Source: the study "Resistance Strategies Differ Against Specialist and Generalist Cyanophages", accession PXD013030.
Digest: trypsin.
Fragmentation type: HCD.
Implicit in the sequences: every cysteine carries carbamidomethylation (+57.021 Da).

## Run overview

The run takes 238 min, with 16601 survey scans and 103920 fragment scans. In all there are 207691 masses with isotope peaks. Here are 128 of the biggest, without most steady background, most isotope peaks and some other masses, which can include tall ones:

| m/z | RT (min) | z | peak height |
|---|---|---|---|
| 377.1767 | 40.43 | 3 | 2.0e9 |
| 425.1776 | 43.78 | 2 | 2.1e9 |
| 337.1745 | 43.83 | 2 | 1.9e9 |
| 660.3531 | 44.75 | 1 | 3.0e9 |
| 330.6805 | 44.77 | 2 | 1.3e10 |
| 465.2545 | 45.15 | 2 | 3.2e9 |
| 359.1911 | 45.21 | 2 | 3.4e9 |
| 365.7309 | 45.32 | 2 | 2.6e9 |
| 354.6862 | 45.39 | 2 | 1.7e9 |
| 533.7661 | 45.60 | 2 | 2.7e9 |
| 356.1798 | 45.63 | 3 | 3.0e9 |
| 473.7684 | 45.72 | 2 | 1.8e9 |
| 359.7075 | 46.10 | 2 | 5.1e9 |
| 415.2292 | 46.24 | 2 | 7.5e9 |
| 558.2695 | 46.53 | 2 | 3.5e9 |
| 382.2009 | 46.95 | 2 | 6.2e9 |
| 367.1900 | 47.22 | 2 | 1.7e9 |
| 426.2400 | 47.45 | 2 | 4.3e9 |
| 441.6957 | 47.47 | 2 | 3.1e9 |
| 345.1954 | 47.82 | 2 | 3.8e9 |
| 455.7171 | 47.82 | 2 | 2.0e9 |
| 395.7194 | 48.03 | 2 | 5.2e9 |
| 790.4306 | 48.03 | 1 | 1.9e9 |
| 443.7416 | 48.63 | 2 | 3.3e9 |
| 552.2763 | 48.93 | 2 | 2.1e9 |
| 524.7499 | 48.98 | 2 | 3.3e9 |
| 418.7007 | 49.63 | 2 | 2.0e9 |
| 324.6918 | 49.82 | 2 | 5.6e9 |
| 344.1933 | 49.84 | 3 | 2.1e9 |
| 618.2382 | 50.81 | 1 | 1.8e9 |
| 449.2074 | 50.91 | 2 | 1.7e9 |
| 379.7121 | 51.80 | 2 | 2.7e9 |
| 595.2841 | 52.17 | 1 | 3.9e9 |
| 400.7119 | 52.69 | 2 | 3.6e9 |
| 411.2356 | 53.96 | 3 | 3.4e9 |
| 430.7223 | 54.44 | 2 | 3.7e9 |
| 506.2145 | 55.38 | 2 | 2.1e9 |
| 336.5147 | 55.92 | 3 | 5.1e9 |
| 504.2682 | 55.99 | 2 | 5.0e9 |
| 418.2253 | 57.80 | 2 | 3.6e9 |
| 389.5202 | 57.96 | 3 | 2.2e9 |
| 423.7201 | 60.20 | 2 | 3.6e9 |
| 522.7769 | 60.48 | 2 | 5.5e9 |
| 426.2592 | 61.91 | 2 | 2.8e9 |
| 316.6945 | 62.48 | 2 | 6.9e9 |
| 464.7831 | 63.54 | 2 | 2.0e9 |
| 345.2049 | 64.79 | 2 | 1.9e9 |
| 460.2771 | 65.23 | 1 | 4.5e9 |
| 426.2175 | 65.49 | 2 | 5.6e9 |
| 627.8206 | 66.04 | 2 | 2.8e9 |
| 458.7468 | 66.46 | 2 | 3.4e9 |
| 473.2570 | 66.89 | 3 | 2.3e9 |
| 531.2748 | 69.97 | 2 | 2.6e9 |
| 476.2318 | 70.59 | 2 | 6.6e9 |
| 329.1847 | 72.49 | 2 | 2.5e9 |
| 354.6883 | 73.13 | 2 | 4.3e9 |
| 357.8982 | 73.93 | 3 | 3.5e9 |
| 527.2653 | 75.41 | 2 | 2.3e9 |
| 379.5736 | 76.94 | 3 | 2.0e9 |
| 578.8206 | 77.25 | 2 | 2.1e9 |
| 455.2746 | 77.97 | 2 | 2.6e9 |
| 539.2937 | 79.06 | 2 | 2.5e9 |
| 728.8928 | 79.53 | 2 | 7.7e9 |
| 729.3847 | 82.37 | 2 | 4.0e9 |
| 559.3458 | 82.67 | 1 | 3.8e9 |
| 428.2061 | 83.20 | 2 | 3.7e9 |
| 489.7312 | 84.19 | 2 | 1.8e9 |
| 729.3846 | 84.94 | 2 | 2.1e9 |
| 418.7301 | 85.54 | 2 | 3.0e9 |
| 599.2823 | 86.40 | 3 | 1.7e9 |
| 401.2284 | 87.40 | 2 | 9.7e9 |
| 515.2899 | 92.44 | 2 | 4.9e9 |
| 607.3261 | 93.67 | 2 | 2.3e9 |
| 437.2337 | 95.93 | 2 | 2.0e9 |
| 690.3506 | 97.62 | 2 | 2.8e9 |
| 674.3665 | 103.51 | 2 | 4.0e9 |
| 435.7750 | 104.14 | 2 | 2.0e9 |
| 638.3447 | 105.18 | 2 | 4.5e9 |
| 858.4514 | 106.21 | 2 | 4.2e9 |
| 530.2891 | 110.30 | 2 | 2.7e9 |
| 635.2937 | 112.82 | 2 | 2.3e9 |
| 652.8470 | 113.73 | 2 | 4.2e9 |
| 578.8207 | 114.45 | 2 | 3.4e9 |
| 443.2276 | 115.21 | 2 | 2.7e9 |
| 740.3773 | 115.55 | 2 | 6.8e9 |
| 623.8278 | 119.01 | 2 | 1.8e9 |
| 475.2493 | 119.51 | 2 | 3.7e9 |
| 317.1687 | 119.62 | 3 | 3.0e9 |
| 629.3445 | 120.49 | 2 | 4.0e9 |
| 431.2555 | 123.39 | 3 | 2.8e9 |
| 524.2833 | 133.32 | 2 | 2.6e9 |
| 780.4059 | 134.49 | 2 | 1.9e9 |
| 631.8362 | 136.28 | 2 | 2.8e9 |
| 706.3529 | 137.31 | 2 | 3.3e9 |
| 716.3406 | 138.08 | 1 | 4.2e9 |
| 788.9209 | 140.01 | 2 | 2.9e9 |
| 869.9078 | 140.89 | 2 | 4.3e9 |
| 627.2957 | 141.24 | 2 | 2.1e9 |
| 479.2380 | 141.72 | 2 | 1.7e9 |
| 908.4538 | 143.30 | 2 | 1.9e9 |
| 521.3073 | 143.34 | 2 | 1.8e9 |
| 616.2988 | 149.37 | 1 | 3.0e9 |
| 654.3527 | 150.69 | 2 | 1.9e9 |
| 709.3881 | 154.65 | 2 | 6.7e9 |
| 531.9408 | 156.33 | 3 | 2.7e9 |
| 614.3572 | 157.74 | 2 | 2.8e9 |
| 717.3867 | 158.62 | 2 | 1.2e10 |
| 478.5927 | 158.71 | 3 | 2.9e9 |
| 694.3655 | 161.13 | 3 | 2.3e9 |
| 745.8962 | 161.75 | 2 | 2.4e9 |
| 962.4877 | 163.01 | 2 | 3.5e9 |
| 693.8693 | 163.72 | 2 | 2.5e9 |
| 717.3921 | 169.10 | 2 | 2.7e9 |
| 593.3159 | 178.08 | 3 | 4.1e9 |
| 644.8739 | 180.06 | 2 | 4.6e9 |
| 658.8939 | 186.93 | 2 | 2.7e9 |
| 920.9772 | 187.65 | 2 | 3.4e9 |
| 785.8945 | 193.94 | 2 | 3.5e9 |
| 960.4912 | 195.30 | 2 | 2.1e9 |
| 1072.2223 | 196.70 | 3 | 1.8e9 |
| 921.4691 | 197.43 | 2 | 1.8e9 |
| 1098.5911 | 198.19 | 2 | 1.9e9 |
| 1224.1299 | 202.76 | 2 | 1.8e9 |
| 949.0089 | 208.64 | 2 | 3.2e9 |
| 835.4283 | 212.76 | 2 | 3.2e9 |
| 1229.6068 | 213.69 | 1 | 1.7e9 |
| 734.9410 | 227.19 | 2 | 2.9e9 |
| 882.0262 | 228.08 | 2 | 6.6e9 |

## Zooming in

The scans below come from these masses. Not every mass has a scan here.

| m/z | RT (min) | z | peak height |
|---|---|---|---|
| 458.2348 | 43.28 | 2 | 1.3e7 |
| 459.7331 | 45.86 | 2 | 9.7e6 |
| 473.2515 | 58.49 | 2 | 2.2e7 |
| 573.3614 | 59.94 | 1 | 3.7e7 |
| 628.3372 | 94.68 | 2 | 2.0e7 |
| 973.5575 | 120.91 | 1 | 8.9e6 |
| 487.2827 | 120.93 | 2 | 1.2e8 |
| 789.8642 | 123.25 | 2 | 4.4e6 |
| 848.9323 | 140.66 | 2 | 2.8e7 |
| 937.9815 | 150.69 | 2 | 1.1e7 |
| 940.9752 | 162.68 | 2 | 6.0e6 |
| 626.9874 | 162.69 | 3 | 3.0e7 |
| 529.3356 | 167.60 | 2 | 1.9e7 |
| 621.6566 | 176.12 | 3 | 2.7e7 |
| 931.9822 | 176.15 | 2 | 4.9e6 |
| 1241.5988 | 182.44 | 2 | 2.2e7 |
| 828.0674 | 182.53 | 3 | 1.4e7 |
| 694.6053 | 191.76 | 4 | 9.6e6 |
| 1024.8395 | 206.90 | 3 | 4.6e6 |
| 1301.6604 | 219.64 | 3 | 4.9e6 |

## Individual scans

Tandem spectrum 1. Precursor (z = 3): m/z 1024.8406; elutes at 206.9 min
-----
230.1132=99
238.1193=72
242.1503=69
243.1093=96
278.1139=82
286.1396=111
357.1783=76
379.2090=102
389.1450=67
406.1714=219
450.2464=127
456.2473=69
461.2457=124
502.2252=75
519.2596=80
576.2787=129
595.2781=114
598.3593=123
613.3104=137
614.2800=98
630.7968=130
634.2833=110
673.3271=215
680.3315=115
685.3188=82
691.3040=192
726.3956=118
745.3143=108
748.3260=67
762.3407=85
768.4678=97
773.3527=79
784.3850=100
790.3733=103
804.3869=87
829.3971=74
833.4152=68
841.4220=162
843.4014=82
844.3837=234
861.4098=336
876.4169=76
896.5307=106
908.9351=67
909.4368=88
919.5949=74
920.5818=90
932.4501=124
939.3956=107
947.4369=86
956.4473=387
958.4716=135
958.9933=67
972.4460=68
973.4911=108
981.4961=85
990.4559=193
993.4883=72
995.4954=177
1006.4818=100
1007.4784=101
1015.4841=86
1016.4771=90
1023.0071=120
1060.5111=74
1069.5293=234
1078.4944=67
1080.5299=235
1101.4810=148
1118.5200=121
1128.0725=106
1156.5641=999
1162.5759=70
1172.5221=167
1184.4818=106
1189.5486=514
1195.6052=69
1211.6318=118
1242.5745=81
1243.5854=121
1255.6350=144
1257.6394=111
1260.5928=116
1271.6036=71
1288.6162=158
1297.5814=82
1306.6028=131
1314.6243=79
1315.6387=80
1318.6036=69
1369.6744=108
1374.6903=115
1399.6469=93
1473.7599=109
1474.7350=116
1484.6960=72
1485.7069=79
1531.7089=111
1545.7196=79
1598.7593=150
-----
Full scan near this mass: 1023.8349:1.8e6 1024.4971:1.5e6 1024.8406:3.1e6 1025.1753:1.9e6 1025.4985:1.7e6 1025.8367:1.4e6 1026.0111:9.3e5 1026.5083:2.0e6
Peak identities: y3 (379.2090), y4 (450.2464), y5 (613.3104), y6 (726.3956), y7 (841.4220), y8 (956.4473), y9 (1069.5293), y10 (1156.5641), y11 (1255.6350), y12 (1369.6744), y13 (1484.6960), y14 (1598.7593), b6 (598.3593), b8 (768.4678), b9 (896.5307), b12 (1211.6318), b13 (1374.6903), b14 (1473.7599), b17++ (908.9351), b18++ (958.4716), b16-NH3++ (843.4014), b19-NH3++ (993.4883), int(DAV) (286.1396), int(ADAV) (357.1783), b17++ iso1 (909.4368), y13 iso1 (1485.7069)
Peptide: IKADAVGLQAEDYVNDNVSIDDLYAGFR picked at isotope +1
Probability correct: 99%

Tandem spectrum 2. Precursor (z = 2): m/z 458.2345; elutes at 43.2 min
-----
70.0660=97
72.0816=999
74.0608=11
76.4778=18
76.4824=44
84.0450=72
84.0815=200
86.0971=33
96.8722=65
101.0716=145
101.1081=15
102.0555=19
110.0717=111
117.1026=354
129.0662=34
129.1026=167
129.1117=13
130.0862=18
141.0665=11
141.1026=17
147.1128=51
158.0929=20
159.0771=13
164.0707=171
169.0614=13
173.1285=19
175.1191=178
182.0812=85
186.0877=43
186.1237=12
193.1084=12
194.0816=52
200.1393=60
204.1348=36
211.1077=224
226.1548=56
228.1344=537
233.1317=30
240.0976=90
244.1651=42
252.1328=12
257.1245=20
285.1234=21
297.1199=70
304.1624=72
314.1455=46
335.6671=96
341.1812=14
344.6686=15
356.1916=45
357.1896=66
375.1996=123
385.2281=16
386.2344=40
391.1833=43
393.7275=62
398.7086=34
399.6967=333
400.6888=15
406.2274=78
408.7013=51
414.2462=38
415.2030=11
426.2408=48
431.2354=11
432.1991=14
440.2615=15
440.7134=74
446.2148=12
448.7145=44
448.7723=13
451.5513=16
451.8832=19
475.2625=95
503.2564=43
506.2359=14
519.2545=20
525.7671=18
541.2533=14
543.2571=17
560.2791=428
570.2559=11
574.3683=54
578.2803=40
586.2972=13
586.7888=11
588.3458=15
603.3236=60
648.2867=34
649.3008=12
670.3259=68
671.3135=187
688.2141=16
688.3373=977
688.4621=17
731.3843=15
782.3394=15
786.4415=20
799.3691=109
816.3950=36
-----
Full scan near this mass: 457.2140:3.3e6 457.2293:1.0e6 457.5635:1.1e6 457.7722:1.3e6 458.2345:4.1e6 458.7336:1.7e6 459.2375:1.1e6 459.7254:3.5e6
Peak identities: y1 (175.1191), y2 (304.1624), y3 (375.1996), y4 (503.2564), y4++ (252.1328), y5 (560.2791), y6 (688.3373), y6++ (344.6686), y7 (816.3950), y7++ (408.7013), b2 (228.1344), b3 (356.1916), y1-NH3 (158.0929), y3-H2O (357.1896), y5-NH3 (543.2571), y6-H2O (670.3259), y6-NH3 (671.3135), y6-H2O++ (335.6671), y7-NH3 (799.3691), y7-H2O++ (399.6967), b2-NH3 (211.1077), a2 (200.1393), int(QG) (186.0877), int(QQ) (257.1245), int(QQG) (314.1455), imm V (72.0816), imm E-H2O (84.0450), imm Q (101.0716), imm E (102.0555)
Peptide: VQQGQAER
Probability correct: 99%

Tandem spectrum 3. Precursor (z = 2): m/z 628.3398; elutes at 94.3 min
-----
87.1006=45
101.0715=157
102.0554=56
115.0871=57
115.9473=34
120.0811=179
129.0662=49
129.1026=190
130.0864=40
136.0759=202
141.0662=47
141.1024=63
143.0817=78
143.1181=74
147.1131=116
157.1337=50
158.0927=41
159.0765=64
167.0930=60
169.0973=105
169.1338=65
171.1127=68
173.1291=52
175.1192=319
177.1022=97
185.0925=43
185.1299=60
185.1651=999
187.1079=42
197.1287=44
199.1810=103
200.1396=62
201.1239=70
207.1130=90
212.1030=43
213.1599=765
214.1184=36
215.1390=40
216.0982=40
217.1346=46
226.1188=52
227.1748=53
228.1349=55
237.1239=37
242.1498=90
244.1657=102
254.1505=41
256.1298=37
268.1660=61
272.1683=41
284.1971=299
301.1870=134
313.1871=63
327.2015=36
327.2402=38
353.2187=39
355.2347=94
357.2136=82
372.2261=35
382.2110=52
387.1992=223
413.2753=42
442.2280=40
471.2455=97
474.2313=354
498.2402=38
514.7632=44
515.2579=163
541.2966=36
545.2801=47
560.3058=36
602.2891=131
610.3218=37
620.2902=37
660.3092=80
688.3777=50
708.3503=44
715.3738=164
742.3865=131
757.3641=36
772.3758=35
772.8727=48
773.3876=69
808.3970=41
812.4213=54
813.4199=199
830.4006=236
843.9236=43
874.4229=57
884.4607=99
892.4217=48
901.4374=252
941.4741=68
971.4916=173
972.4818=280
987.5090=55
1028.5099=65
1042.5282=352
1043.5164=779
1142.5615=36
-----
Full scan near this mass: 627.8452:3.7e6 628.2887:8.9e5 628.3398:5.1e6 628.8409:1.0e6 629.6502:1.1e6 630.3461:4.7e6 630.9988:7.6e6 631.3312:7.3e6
Peak identities: y1 (175.1192), y4 (474.2313), y5 (602.2891), y6 (715.3738), y7 (830.4006), y8 (901.4374), y9 (972.4818), y10 (1043.5164), b2 (213.1599), b3 (284.1971), b4 (355.2347), b6 (541.2966), y1-NH3 (158.0927), a2 (185.1651), a4 (327.2402), int(AA-CO) (115.0871), int(AA) (143.0817), int(VA-CO) (143.1181), int(VA) (171.1127), int(PS) (185.0925), int(AAA) (214.1184), int(QP) (226.1188), int(LQ) (242.1498), int(VAAA) (313.1871), imm Q (101.0715)
Peptide: IVAAADLQPSDR
Probability correct: 99%

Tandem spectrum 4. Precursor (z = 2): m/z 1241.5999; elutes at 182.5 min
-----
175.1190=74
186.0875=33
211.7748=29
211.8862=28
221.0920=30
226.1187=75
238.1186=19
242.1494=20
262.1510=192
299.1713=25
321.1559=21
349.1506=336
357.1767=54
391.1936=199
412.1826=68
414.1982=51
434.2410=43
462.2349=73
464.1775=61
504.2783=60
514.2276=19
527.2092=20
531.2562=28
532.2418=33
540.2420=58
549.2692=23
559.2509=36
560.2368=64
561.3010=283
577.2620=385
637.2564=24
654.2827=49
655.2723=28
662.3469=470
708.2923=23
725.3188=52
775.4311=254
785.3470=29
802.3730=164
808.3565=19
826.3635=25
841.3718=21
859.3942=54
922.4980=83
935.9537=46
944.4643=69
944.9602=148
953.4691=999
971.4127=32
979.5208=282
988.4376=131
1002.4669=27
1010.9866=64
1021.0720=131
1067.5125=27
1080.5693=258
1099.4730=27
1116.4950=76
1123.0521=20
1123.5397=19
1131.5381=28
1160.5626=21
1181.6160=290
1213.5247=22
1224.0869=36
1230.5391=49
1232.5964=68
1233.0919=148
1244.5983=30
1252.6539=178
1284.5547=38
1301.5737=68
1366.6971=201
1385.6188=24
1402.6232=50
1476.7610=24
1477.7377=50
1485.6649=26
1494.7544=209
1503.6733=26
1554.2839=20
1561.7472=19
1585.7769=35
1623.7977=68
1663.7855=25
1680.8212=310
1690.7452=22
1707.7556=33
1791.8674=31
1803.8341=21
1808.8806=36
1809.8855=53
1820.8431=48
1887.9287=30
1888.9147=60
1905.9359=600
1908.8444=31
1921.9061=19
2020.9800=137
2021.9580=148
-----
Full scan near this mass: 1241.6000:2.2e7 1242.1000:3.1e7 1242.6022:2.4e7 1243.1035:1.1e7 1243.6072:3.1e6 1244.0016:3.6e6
Peak identities: y1 (175.1190), y2 (262.1510), y3 (391.1936), y4 (504.2783), y5 (561.3010), y6 (662.3469), y7 (775.4311), y8 (922.4980), y9 (979.5208), y10 (1080.5693), y11 (1181.6160), y12 (1252.6539), y13 (1366.6971), y14 (1494.7544), y15 (1623.7977), y16 (1680.8212), y17 (1808.8806), y18 (1905.9359), y18++ (953.4691), y19++ (1010.9866), b2 (221.0920), b3 (349.1506), b4 (462.2349), b5 (577.2620), b7 (802.3730), b8 (859.3942), b9 (988.4376), b10 (1116.4950), b11 (1230.5391), b12 (1301.5737), b13 (1402.6232), b14 (1503.6733), b16 (1707.7556), b17 (1820.8431), b18 (1921.9061), y14-NH3 (1477.7377), y16-NH3 (1663.7855), y18-H2O (1887.9287), y18-NH3 (1888.9147), y18-H2O++ (944.4643), y18-NH3++ (944.9602), y19-NH3++ (1002.4669), b5-H2O (559.2509), b5-NH3 (560.2368), b7-NH3 (785.3470), b9-NH3 (971.4127), b10-NH3 (1099.4730), b12-NH3 (1284.5547), b14-H2O (1485.6649), b16-NH3 (1690.7452), b17-NH3 (1803.8341), a3 (321.1559), a4 (434.2410), a5 (549.2692), p-H2O++ (1232.5964), p-NH3++ (1233.0919), int(GQ) (186.0875), int(PQ) (226.1187), int(QL) (242.1494), int(GQL) (299.1713), int(QLD) (357.1767), int(PQGE) (412.1826), int(GQLD) (414.1982), int(PQGEQ) (540.2420), int(PQGEQN) (654.2827), y17 iso1 (1809.8855)
Peptide: YGQLDPQGEQNATTGFITGLESR
Probability correct: 99%

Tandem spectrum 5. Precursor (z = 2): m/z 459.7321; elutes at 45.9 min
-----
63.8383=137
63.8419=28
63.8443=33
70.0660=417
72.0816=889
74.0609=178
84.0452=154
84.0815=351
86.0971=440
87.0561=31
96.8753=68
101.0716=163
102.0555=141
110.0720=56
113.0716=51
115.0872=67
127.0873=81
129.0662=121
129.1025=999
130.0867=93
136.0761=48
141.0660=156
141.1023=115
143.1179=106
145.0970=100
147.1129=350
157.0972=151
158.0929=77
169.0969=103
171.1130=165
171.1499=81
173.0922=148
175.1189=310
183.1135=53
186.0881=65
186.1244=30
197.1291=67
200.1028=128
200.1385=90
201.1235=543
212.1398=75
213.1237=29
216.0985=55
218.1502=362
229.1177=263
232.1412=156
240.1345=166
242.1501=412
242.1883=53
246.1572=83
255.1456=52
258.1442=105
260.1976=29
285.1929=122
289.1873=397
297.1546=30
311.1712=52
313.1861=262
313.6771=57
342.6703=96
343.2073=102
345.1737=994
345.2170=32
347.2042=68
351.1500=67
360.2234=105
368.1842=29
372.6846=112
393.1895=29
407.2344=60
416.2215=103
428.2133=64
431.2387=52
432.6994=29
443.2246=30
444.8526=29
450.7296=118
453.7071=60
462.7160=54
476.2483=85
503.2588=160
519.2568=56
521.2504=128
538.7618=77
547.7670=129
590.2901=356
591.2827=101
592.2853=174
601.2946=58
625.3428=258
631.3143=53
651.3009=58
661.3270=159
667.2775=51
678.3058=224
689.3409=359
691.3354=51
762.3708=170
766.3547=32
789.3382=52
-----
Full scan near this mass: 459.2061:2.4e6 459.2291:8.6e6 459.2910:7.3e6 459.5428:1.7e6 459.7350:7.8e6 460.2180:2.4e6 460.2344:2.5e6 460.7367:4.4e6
Peak identities: y1 (175.1189), y2 (246.1572), y3 (393.1895), y4 (521.2504), y5 (592.2853), y6 (689.3409), y6++ (345.1737), b2 (229.1177), y1-NH3 (158.0929), y6-CH4SO (625.3428), a2 (201.1235), int(PAQ) (297.1546), imm P (70.0660), imm V (72.0816), imm E-H2O (84.0452), imm Q (101.0716), imm E (102.0555)
Peptide: VEPAQM(+15.99)AR picked at isotope +1
Probability correct: 99%

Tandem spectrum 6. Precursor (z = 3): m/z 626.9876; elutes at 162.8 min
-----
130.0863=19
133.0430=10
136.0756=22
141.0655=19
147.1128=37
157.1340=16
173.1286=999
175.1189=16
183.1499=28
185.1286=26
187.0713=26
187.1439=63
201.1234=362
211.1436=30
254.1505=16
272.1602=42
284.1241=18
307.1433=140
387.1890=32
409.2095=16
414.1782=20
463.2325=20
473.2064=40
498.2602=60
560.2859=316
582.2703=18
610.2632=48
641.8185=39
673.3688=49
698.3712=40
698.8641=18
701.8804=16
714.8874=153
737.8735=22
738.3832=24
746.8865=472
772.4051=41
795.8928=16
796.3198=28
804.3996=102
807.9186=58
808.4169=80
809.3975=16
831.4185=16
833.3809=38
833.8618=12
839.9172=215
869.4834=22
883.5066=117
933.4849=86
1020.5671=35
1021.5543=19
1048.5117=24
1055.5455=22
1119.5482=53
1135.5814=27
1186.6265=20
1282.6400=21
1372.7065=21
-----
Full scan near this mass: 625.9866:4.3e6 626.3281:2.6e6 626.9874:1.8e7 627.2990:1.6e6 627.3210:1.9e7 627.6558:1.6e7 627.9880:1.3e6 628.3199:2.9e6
Peak identities: y1 (147.1128), y2 (307.1433), y4 (463.2325), y5 (560.2859), y6 (673.3688), y8 (883.5066), y9 (1020.5671), y11++ (641.8185), y13++ (746.8865), y14++ (804.3996), y15++ (839.9172), b2 (201.1234), b3 (272.1602), b4 (387.1890), y1-NH3 (130.0863), y13-CH4SO++ (714.8874), y13-H2O++ (737.8735), y14-CH4SO++ (772.4051), y14-NH3++ (795.8928), y15-CH4SO++ (807.9186), b3-H2O (254.1505), a2 (173.1286), int(LA-CO) (157.1340), int(PL-CO) (183.1499), int(LA) (185.1286), int(AD) (187.0713), int(PL) (211.1436), int(ADP) (284.1241), int(PGVC) (414.1782), int(DPLM(+15.99)) (473.2064), int(PLM(+15.99)DH) (610.2632), imm C(cam) (133.0430), y15-CH4SO++ iso1 (808.4169)
Peptide: SLADPLM(+15.99)DHPLLPGVCK
Probability correct: 99%

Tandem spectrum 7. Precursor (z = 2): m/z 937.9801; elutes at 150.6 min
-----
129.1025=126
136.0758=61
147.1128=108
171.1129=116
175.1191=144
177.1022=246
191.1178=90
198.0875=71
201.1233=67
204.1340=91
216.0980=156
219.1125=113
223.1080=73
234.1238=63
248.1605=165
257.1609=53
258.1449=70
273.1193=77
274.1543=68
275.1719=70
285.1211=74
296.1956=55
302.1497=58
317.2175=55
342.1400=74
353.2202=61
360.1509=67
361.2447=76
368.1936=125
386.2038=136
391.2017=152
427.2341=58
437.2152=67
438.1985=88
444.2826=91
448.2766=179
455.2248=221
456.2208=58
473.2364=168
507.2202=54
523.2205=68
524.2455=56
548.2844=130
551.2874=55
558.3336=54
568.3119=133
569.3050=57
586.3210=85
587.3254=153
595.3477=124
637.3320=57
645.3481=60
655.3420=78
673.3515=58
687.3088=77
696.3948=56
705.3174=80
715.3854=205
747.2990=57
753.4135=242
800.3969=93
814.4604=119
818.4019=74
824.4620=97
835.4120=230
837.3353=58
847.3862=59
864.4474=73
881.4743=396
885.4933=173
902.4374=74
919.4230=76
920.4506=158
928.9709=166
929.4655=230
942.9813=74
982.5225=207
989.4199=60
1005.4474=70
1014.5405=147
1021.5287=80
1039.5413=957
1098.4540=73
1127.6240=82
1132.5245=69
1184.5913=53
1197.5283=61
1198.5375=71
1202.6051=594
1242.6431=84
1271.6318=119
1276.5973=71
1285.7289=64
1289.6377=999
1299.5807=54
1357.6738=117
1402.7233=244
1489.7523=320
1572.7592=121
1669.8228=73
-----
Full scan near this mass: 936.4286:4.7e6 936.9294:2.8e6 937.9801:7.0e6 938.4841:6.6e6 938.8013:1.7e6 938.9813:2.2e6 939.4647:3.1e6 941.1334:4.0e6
Peak identities: y1 (147.1128), y2 (248.1605), y3 (361.2447), y4 (448.2766), y5 (595.3477), y6 (696.3948), y7 (753.4135), y9 (881.4743), y10 (982.5225), y11 (1039.5413), y12 (1202.6051), y13 (1289.6377), y14 (1402.7233), y15 (1489.7523), b2 (171.1129), b3 (258.1449), b4 (386.2038), b5 (473.2364), b6 (586.3210), b7 (673.3515), y1-H2O (129.1025), y9-NH3 (864.4474), y11-H2O (1021.5287), y12-H2O (1184.5913), y13-H2O (1271.6318), y16-H2O++ (800.3969), b4-H2O (368.1936), b5-H2O (455.2248), b6-H2O (568.3119), b7-H2O (655.3420), b8-H2O (818.4019), p-H2O++ (928.9709), p-NH3++ (929.4655), int(SQ-H2O) (198.0875), int(SL) (201.1233), int(SQ) (216.0980), int(GSQ) (273.1193), int(GSQS) (360.1509), imm Y (136.0758)
Peptide: IGSQSLSYGTGAGTFSLTK
Probability correct: 99%

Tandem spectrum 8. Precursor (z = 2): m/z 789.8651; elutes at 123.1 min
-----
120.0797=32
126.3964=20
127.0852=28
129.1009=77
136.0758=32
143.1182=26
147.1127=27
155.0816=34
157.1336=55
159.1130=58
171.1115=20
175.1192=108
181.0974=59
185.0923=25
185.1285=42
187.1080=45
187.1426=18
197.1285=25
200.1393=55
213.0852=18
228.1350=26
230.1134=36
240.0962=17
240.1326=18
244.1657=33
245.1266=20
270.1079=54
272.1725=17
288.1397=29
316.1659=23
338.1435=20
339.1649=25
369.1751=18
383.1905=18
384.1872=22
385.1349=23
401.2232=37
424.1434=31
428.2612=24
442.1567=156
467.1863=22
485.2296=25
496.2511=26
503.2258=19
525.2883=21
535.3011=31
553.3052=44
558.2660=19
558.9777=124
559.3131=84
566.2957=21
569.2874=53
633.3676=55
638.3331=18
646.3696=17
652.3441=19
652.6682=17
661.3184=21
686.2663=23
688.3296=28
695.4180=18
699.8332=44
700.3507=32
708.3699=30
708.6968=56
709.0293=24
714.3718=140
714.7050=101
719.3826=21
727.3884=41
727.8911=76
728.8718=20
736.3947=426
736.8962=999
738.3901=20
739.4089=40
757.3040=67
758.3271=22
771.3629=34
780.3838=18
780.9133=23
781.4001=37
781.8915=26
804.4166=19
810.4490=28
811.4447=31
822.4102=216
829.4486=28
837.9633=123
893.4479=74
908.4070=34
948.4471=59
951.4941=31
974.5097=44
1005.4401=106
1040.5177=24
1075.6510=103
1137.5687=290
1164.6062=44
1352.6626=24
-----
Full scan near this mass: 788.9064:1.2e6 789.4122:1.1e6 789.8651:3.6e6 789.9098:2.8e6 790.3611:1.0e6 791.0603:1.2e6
Peak identities: y1 (175.1192), y4 (496.2511), y7 (822.4102), y8 (893.4479), y9 (1040.5177), y10 (1137.5687), y10++ (569.2874), b2 (155.0816), b3 (270.1079), b5 (442.1567), b5-H2O (424.1434), a2 (127.0852), int(PFA) (316.1659), int(PDGD) (385.1349), imm F (120.0797), imm Y (136.0758)
Peptide: GPDGDPFAPQTSYAR
Probability correct: 98%

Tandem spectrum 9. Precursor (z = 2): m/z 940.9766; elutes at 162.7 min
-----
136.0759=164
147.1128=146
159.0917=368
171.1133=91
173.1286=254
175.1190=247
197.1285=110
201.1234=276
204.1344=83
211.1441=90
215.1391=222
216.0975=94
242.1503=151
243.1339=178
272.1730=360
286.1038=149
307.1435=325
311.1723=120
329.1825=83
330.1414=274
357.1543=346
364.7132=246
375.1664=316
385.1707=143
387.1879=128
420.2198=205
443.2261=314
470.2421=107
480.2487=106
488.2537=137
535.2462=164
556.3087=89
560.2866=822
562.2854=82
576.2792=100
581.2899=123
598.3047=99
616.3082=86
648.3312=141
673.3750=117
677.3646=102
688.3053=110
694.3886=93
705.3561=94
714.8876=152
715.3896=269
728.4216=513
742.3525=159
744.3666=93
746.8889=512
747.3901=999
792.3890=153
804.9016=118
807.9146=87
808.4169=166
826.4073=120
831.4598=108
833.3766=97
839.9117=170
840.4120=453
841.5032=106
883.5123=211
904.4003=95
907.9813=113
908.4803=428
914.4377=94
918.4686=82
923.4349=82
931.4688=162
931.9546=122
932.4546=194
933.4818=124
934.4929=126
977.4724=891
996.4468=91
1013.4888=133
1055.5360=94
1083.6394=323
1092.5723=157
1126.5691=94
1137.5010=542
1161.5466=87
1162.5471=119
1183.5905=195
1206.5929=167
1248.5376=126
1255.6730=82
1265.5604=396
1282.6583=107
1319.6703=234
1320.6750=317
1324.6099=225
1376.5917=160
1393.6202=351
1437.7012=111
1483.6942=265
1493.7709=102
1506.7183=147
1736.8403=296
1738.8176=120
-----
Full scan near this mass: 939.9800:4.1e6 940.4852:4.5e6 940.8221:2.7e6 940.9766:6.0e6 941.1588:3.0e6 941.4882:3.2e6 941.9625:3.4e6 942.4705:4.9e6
Peak identities: y1 (147.1128), y2 (307.1435), y5 (560.2866), y6 (673.3750), y8 (883.5123), y13++ (746.8889), y15++ (839.9117), b2 (201.1234), b4 (387.1879), b7 (744.3666), b9 (996.4468), b11 (1206.5929), b12 (1319.6703), y13-CH4SO++ (714.8876), y15-CH4SO++ (807.9146), b9-CH4SO (932.4546), b12-CH4SO (1255.6730), a2 (173.1286), p-CH4SO++ (907.9813), p-NH3++ (931.4688), y13-CH4SO++ iso1 (715.3896), y13++ iso1 (747.3901), y15-CH4SO++ iso1 (808.4169), y15++ iso1 (840.4120), p-CH4SO++ iso1 (908.4803), b12 iso1 (1320.6750)
Peptide: SLADPLM(+15.99)DHPLLPGVCK picked at isotope +2
Probability correct: 98%

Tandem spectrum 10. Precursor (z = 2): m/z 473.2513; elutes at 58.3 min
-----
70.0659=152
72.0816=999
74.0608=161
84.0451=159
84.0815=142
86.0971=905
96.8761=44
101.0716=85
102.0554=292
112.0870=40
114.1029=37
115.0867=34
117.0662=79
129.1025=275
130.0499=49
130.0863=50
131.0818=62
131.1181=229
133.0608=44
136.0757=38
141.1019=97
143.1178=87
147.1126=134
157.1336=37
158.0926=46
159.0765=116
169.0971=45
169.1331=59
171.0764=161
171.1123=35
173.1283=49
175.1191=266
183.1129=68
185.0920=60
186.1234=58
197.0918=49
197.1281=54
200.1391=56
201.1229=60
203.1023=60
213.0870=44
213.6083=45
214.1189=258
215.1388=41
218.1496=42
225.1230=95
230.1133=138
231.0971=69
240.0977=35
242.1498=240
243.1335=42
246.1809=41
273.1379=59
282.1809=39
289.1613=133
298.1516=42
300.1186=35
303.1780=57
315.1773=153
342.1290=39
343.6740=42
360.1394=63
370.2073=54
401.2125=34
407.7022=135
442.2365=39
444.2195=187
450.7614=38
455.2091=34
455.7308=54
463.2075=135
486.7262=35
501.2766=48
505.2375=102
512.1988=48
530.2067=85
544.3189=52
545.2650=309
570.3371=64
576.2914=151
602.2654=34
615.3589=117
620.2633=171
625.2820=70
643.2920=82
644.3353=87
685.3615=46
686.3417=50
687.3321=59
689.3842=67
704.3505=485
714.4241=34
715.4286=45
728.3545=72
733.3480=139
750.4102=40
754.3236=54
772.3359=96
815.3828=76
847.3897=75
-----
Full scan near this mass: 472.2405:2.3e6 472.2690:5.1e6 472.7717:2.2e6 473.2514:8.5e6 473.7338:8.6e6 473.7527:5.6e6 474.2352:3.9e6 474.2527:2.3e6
Peak identities: y1 (175.1191), y2 (303.1780), y3 (463.2075), y4 (576.2914), y5 (704.3505), b2 (242.1498), b3 (370.2073), y1-NH3 (158.0926), y6-NH3 (815.3828), b2-NH3 (225.1230), imm Q-NH3 (84.0451), imm L/I (86.0971), imm Q (101.0716), imm R-NH3 (112.0870)
Peptide: LQQLCQR
Probability correct: 99%
Probably mixed in: VNIDTDNR, 2+, precursor 473.73. Ions: b2 (214.1189), y2 (289.1613), y4 (505.2375), y5 (620.2633), y6 (733.3480), y7 (847.3897)

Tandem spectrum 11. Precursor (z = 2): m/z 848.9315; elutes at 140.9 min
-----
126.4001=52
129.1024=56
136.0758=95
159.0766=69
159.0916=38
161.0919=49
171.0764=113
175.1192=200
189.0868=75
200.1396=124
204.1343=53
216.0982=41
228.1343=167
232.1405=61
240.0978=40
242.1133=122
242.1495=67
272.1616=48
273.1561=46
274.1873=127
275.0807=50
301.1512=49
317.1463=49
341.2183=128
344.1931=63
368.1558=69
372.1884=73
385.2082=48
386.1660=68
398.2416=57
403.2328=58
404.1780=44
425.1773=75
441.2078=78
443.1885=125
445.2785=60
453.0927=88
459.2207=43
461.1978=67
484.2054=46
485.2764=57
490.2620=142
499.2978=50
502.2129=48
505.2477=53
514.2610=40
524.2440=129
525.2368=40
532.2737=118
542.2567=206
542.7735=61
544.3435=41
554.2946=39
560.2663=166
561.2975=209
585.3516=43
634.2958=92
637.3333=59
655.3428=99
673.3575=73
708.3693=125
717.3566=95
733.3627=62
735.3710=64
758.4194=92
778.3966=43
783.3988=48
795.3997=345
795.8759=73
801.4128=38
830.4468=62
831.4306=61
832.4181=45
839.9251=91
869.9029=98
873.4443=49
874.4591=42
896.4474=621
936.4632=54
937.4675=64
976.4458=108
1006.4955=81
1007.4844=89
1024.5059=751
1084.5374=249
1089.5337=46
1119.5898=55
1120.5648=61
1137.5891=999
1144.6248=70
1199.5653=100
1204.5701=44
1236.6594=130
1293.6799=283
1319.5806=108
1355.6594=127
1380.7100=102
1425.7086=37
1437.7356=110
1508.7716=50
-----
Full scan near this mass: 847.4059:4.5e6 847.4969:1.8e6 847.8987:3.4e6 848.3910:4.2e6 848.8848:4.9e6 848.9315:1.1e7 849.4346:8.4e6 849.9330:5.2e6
Peak identities: y1 (175.1192), y2 (274.1873), y3 (403.2328), y4 (490.2620), y5 (561.2975), y6 (708.3693), y7 (795.3997), y8 (896.4474), y9 (1024.5059), y10 (1137.5891), y11 (1236.6594), y12 (1293.6799), y13 (1380.7100), y14 (1437.7356), y15 (1508.7716), b2 (189.0868), b4 (317.1463), b5 (404.1780), b6 (461.1978), b7 (560.2663), b8 (673.3575), b9 (801.4128), y9-H2O (1006.4955), y9-NH3 (1007.4844), y10-H2O (1119.5898), y10-NH3 (1120.5648), b2-H2O (171.0764), b3-H2O (242.1133), b5-H2O (386.1660), b6-H2O (443.1885), b7-H2O (542.2567), b8-H2O (655.3428), b9-H2O (783.3988), a2 (161.0919), a7 (532.2737), p-H2O++ (839.9251), int(SA) (159.0766), int(SAG) (216.0982), int(LQ) (242.1495), int(GSGV) (301.1512), int(VLQ) (341.2183), int(GVLQ) (398.2416)
Peptide: TSAGSGVLQTSFASEVR
Probability correct: 99%

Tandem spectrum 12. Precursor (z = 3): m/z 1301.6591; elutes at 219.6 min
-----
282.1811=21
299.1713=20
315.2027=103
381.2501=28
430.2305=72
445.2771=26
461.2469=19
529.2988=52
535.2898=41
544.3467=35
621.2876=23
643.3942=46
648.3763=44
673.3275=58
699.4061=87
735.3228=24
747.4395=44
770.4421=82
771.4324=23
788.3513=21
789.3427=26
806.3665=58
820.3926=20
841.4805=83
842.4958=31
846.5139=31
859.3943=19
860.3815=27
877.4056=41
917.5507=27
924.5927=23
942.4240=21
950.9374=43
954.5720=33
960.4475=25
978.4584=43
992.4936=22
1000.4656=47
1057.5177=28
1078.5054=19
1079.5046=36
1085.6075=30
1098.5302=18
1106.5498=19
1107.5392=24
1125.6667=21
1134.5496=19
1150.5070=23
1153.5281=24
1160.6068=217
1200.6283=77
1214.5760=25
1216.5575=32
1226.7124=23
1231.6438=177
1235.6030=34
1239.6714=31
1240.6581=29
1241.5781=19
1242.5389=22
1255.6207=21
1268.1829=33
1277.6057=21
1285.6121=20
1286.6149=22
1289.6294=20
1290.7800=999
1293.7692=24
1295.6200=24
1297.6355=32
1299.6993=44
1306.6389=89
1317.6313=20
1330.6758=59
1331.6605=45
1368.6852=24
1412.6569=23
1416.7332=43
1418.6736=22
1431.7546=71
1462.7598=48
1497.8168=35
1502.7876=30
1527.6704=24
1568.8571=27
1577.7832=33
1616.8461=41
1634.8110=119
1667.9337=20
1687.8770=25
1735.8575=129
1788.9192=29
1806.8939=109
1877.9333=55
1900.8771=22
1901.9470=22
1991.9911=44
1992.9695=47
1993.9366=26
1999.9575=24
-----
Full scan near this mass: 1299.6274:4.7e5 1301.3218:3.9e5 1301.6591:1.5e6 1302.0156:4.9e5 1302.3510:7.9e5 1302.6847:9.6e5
Peak identities: y7 (643.3942), y12 (1160.6068), y13 (1231.6438), y15 (1431.7546), y16 (1502.7876), y17 (1616.8461), y18 (1687.8770), y19 (1788.9192), b6 (673.3275), b10 (1216.5575), b17 (1900.8771), b17++ (950.9374), b18 (1999.9575), b18++ (1000.4656), b20++ (1107.5392), b23++ (1235.6030), b14-H2O++ (806.3665), b17-NH3++ (942.4240), b20-H2O++ (1098.5302), b21-NH3++ (1134.5496), b24-NH3++ (1277.6057), int(LGQ) (299.1713)
Peptide: NM(+15.99)ILGQHCFVNPSDSLAVLTANATVAPAYADGLAGVAR picked at isotope +2
Probability correct: 85%
Lower-ranked matches: anything else (15%)

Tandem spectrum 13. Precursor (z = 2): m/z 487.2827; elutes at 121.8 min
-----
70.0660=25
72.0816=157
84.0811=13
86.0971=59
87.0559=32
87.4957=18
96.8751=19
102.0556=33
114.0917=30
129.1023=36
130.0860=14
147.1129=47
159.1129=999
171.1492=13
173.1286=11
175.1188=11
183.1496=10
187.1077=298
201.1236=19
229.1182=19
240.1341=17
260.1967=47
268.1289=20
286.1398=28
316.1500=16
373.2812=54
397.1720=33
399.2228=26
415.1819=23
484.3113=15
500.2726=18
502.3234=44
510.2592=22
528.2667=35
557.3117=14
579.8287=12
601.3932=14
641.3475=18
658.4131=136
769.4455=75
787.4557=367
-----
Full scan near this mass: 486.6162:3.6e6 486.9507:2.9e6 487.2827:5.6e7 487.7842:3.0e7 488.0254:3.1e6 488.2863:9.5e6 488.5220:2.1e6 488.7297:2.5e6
Peak identities: y1 (147.1129), y2 (260.1967), y3 (373.2812), y4 (502.3234), y5 (601.3932), y6 (658.4131), y7 (787.4557), b2 (187.1077), b3 (316.1500), y1-H2O (129.1023), y1-NH3 (130.0860), y4-H2O (484.3113), y7-H2O (769.4455), a2 (159.1129), int(VE-CO) (201.1236), int(VE) (229.1182), int(VEG-H2O) (268.1289), int(VEG) (286.1398), int(GVEL) (399.2228), int(EGVE) (415.1819), imm V (72.0816), imm K-NH3 (84.0811), imm L/I (86.0971), imm E (102.0556)
Peptide: SVEGVELLK
Probability correct: 99%

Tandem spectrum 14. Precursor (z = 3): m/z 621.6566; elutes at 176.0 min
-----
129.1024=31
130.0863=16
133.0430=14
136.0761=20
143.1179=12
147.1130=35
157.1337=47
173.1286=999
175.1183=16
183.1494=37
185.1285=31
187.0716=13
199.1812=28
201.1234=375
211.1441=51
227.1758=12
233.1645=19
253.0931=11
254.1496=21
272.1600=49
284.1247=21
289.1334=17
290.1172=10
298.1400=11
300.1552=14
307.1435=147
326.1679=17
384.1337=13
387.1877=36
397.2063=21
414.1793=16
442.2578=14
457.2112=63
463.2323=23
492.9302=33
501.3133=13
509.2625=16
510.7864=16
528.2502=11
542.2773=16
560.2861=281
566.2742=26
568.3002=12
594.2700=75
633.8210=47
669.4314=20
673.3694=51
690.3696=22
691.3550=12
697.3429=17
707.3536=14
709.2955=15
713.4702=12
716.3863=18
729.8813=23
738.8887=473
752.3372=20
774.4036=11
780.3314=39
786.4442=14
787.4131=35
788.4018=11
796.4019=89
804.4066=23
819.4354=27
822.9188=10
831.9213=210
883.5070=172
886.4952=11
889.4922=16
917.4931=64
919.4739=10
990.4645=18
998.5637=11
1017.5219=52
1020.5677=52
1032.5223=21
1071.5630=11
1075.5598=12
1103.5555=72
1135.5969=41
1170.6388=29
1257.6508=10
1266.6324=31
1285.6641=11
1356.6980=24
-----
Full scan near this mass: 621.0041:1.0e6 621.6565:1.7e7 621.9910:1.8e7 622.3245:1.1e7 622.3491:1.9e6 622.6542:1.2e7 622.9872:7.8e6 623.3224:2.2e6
Compared with scan 6, the neutral mass is about 15.99 Da lighter. Shared peaks include scan 6's b4, y1, y2, y4, y5, y6, y8 and y9. Shifted by that mass, divided by the ion's charge: that scan's y11++ to 633.8210, y13++ to 738.8887, y14++ to 796.4019, y15++ to 831.9213.
Peak identities: y1 (147.1130), y2 (307.1435), y4 (463.2323), y5 (560.2861), y6 (673.3694), y8 (883.5070), y8++ (442.2578), y9 (1020.5677), y9++ (510.7864), y10 (1135.5969), y10++ (568.3002), y11 (1266.6324), y11++ (633.8210), y13++ (738.8887), y14++ (796.4019), y15++ (831.9213), b2 (201.1234), b3 (272.1600), b4 (387.1877), y1-H2O (129.1024), y1-NH3 (130.0863), y2-H2O (289.1334), y2-NH3 (290.1172), y13-H2O++ (729.8813), y15-H2O++ (822.9188), b3-H2O (254.1496), b12-H2O (1285.6641), a2 (173.1286), int(LA-CO) (157.1337), int(PL-CO) (183.1494), int(LA) (185.1285), int(AD) (187.0716), int(LL-CO) (199.1812), int(PL) (211.1441), int(LL) (227.1758), int(DH) (253.0931), int(ADP) (284.1247), int(LAD) (300.1552), int(MDH) (384.1337), int(LADP) (397.2063), int(PGVC) (414.1793), int(DPLM) (457.2112), int(PLMDH) (594.2700), imm C(cam) (133.0430)
Peptide: SLADPLMDHPLLPGVCK
Probability correct: 99%

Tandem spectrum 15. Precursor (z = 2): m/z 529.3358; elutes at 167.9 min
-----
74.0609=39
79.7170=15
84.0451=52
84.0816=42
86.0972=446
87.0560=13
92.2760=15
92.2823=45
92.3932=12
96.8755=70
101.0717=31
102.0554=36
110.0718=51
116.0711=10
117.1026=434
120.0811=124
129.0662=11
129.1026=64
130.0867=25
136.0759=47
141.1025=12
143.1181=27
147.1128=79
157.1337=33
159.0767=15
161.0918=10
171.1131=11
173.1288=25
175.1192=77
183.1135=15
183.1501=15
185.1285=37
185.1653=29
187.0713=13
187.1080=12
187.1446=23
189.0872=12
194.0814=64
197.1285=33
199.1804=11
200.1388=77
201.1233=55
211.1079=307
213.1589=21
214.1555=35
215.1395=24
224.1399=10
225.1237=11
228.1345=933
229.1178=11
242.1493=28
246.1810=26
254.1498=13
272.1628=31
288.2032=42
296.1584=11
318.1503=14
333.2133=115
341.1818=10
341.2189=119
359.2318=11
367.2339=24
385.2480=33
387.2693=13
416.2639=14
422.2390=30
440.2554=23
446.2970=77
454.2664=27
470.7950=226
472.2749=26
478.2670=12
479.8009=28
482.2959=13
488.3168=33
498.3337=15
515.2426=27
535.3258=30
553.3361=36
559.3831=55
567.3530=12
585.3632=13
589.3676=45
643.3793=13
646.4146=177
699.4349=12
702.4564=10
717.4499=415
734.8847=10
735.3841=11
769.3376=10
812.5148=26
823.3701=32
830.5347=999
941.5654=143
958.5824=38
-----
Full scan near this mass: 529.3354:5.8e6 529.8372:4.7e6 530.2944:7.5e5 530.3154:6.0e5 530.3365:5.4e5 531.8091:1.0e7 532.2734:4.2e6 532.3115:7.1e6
Peak identities: y1 (147.1128), y2 (246.1810), y3 (333.2133), y4 (446.2970), y5 (559.3831), y6 (646.4146), y7 (717.4499), y7++ (359.2318), y8 (830.5347), y9++ (479.8009), b2 (228.1345), b3 (341.2189), y1-H2O (129.1026), y1-NH3 (130.0867), y7-H2O (699.4349), y9-NH3 (941.5654), y9-H2O++ (470.7950), b2-NH3 (211.1079), a2 (200.1388), int(LA-CO) (157.1337), int(AS) (159.0767), int(SL-CO) (173.1288), int(SL-H2O) (183.1135), int(LA) (185.1285), int(SV) (187.1080), int(SL) (201.1233), int(QL-CO) (214.1555), int(QL) (242.1493), int(LAS-H2O) (254.1498), int(LAS) (272.1628), imm Q-NH3 (84.0451), imm K-NH3 (84.0816), imm L/I (86.0972), imm Q (101.0717)
Peptide: VQLASLLSVK
Probability correct: 99%

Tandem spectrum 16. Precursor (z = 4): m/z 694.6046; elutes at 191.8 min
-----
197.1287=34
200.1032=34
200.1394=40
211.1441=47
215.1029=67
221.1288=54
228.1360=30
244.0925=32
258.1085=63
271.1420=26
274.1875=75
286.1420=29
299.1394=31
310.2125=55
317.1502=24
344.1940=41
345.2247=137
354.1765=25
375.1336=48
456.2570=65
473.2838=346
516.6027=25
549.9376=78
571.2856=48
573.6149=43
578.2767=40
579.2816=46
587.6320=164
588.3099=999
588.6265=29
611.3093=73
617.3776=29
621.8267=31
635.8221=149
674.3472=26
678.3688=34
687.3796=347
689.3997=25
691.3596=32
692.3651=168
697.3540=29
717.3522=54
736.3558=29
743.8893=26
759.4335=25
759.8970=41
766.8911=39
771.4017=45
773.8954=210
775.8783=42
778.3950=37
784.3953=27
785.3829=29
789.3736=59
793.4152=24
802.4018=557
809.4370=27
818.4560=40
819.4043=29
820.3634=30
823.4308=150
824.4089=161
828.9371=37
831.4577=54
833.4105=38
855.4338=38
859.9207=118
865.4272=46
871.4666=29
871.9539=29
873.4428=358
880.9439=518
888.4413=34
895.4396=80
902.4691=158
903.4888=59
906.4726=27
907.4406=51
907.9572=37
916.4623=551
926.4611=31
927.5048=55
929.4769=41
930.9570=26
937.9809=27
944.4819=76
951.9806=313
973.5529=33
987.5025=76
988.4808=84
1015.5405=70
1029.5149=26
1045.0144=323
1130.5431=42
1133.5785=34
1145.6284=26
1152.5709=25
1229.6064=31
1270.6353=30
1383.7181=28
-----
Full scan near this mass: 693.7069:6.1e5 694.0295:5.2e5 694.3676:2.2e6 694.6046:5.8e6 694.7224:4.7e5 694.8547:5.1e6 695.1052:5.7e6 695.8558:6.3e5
Peak identities: y2 (274.1875), y3 (345.2247), y4 (473.2838), y5 (588.3099), y6 (687.3796), y6++ (344.1940), y7 (802.4018), y8 (873.4428), y9 (944.4819), y11 (1130.5431), y12 (1229.6064), b2 (211.1441), b3 (310.2125), b6 (617.3776), b10 (973.5529), b11 (1133.5785), b12 (1270.6353), b12++ (635.8221), b13 (1383.7181), b13++ (692.3651), b14++ (773.8954), b15++ (823.4308), b16++ (880.9439), b16+++ (587.6320), b17++ (916.4623), b17+++ (611.3093), b18++ (951.9806), b19++ (987.5025), b20++ (1045.0144), y4-NH3 (456.2570), y5-NH3 (571.2856), y5-NH3++ (286.1420), y7-H2O (784.3953), y7-NH3 (785.3829), y8-H2O (855.4338), y9-H2O (926.4611), int(PV) (197.1287), int(QA) (200.1032), int(VD) (215.1029), int(DQ) (244.0925), int(DAA) (258.1085)
Peptide: IPVLGHADGICHLYVDAAADVDQAVR
Probability correct: 99%

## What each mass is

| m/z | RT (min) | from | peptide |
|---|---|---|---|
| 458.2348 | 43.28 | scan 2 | VQQGQAER |
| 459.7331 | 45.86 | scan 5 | VEPAQM(+15.99)AR picked at isotope +1 |
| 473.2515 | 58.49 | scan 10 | LQQLCQR |
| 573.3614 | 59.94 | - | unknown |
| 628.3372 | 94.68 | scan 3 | IVAAADLQPSDR |
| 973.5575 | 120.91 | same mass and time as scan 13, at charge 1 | SVEGVELLK |
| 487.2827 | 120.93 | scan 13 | SVEGVELLK |
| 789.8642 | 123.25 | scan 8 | GPDGDPFAPQTSYAR |
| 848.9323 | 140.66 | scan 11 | TSAGSGVLQTSFASEVR |
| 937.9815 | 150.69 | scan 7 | IGSQSLSYGTGAGTFSLTK |
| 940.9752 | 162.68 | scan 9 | SLADPLM(+15.99)DHPLLPGVCK picked at isotope +2 |
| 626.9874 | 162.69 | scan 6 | SLADPLM(+15.99)DHPLLPGVCK |
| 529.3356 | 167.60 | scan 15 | VQLASLLSVK |
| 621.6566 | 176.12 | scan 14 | SLADPLMDHPLLPGVCK |
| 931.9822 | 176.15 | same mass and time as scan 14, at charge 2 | SLADPLMDHPLLPGVCK |
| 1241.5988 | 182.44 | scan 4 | YGQLDPQGEQNATTGFITGLESR |
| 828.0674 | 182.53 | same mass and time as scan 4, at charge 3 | YGQLDPQGEQNATTGFITGLESR |
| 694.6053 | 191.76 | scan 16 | IPVLGHADGICHLYVDAAADVDQAVR |
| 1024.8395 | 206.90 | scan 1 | IKADAVGLQAEDYVNDNVSIDDLYAGFR picked at isotope +1 |
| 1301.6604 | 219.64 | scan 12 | NM(+15.99)ILGQHCFVNPSDSLAVLTANATVAPAYADGLAGVAR picked at isotope +2 |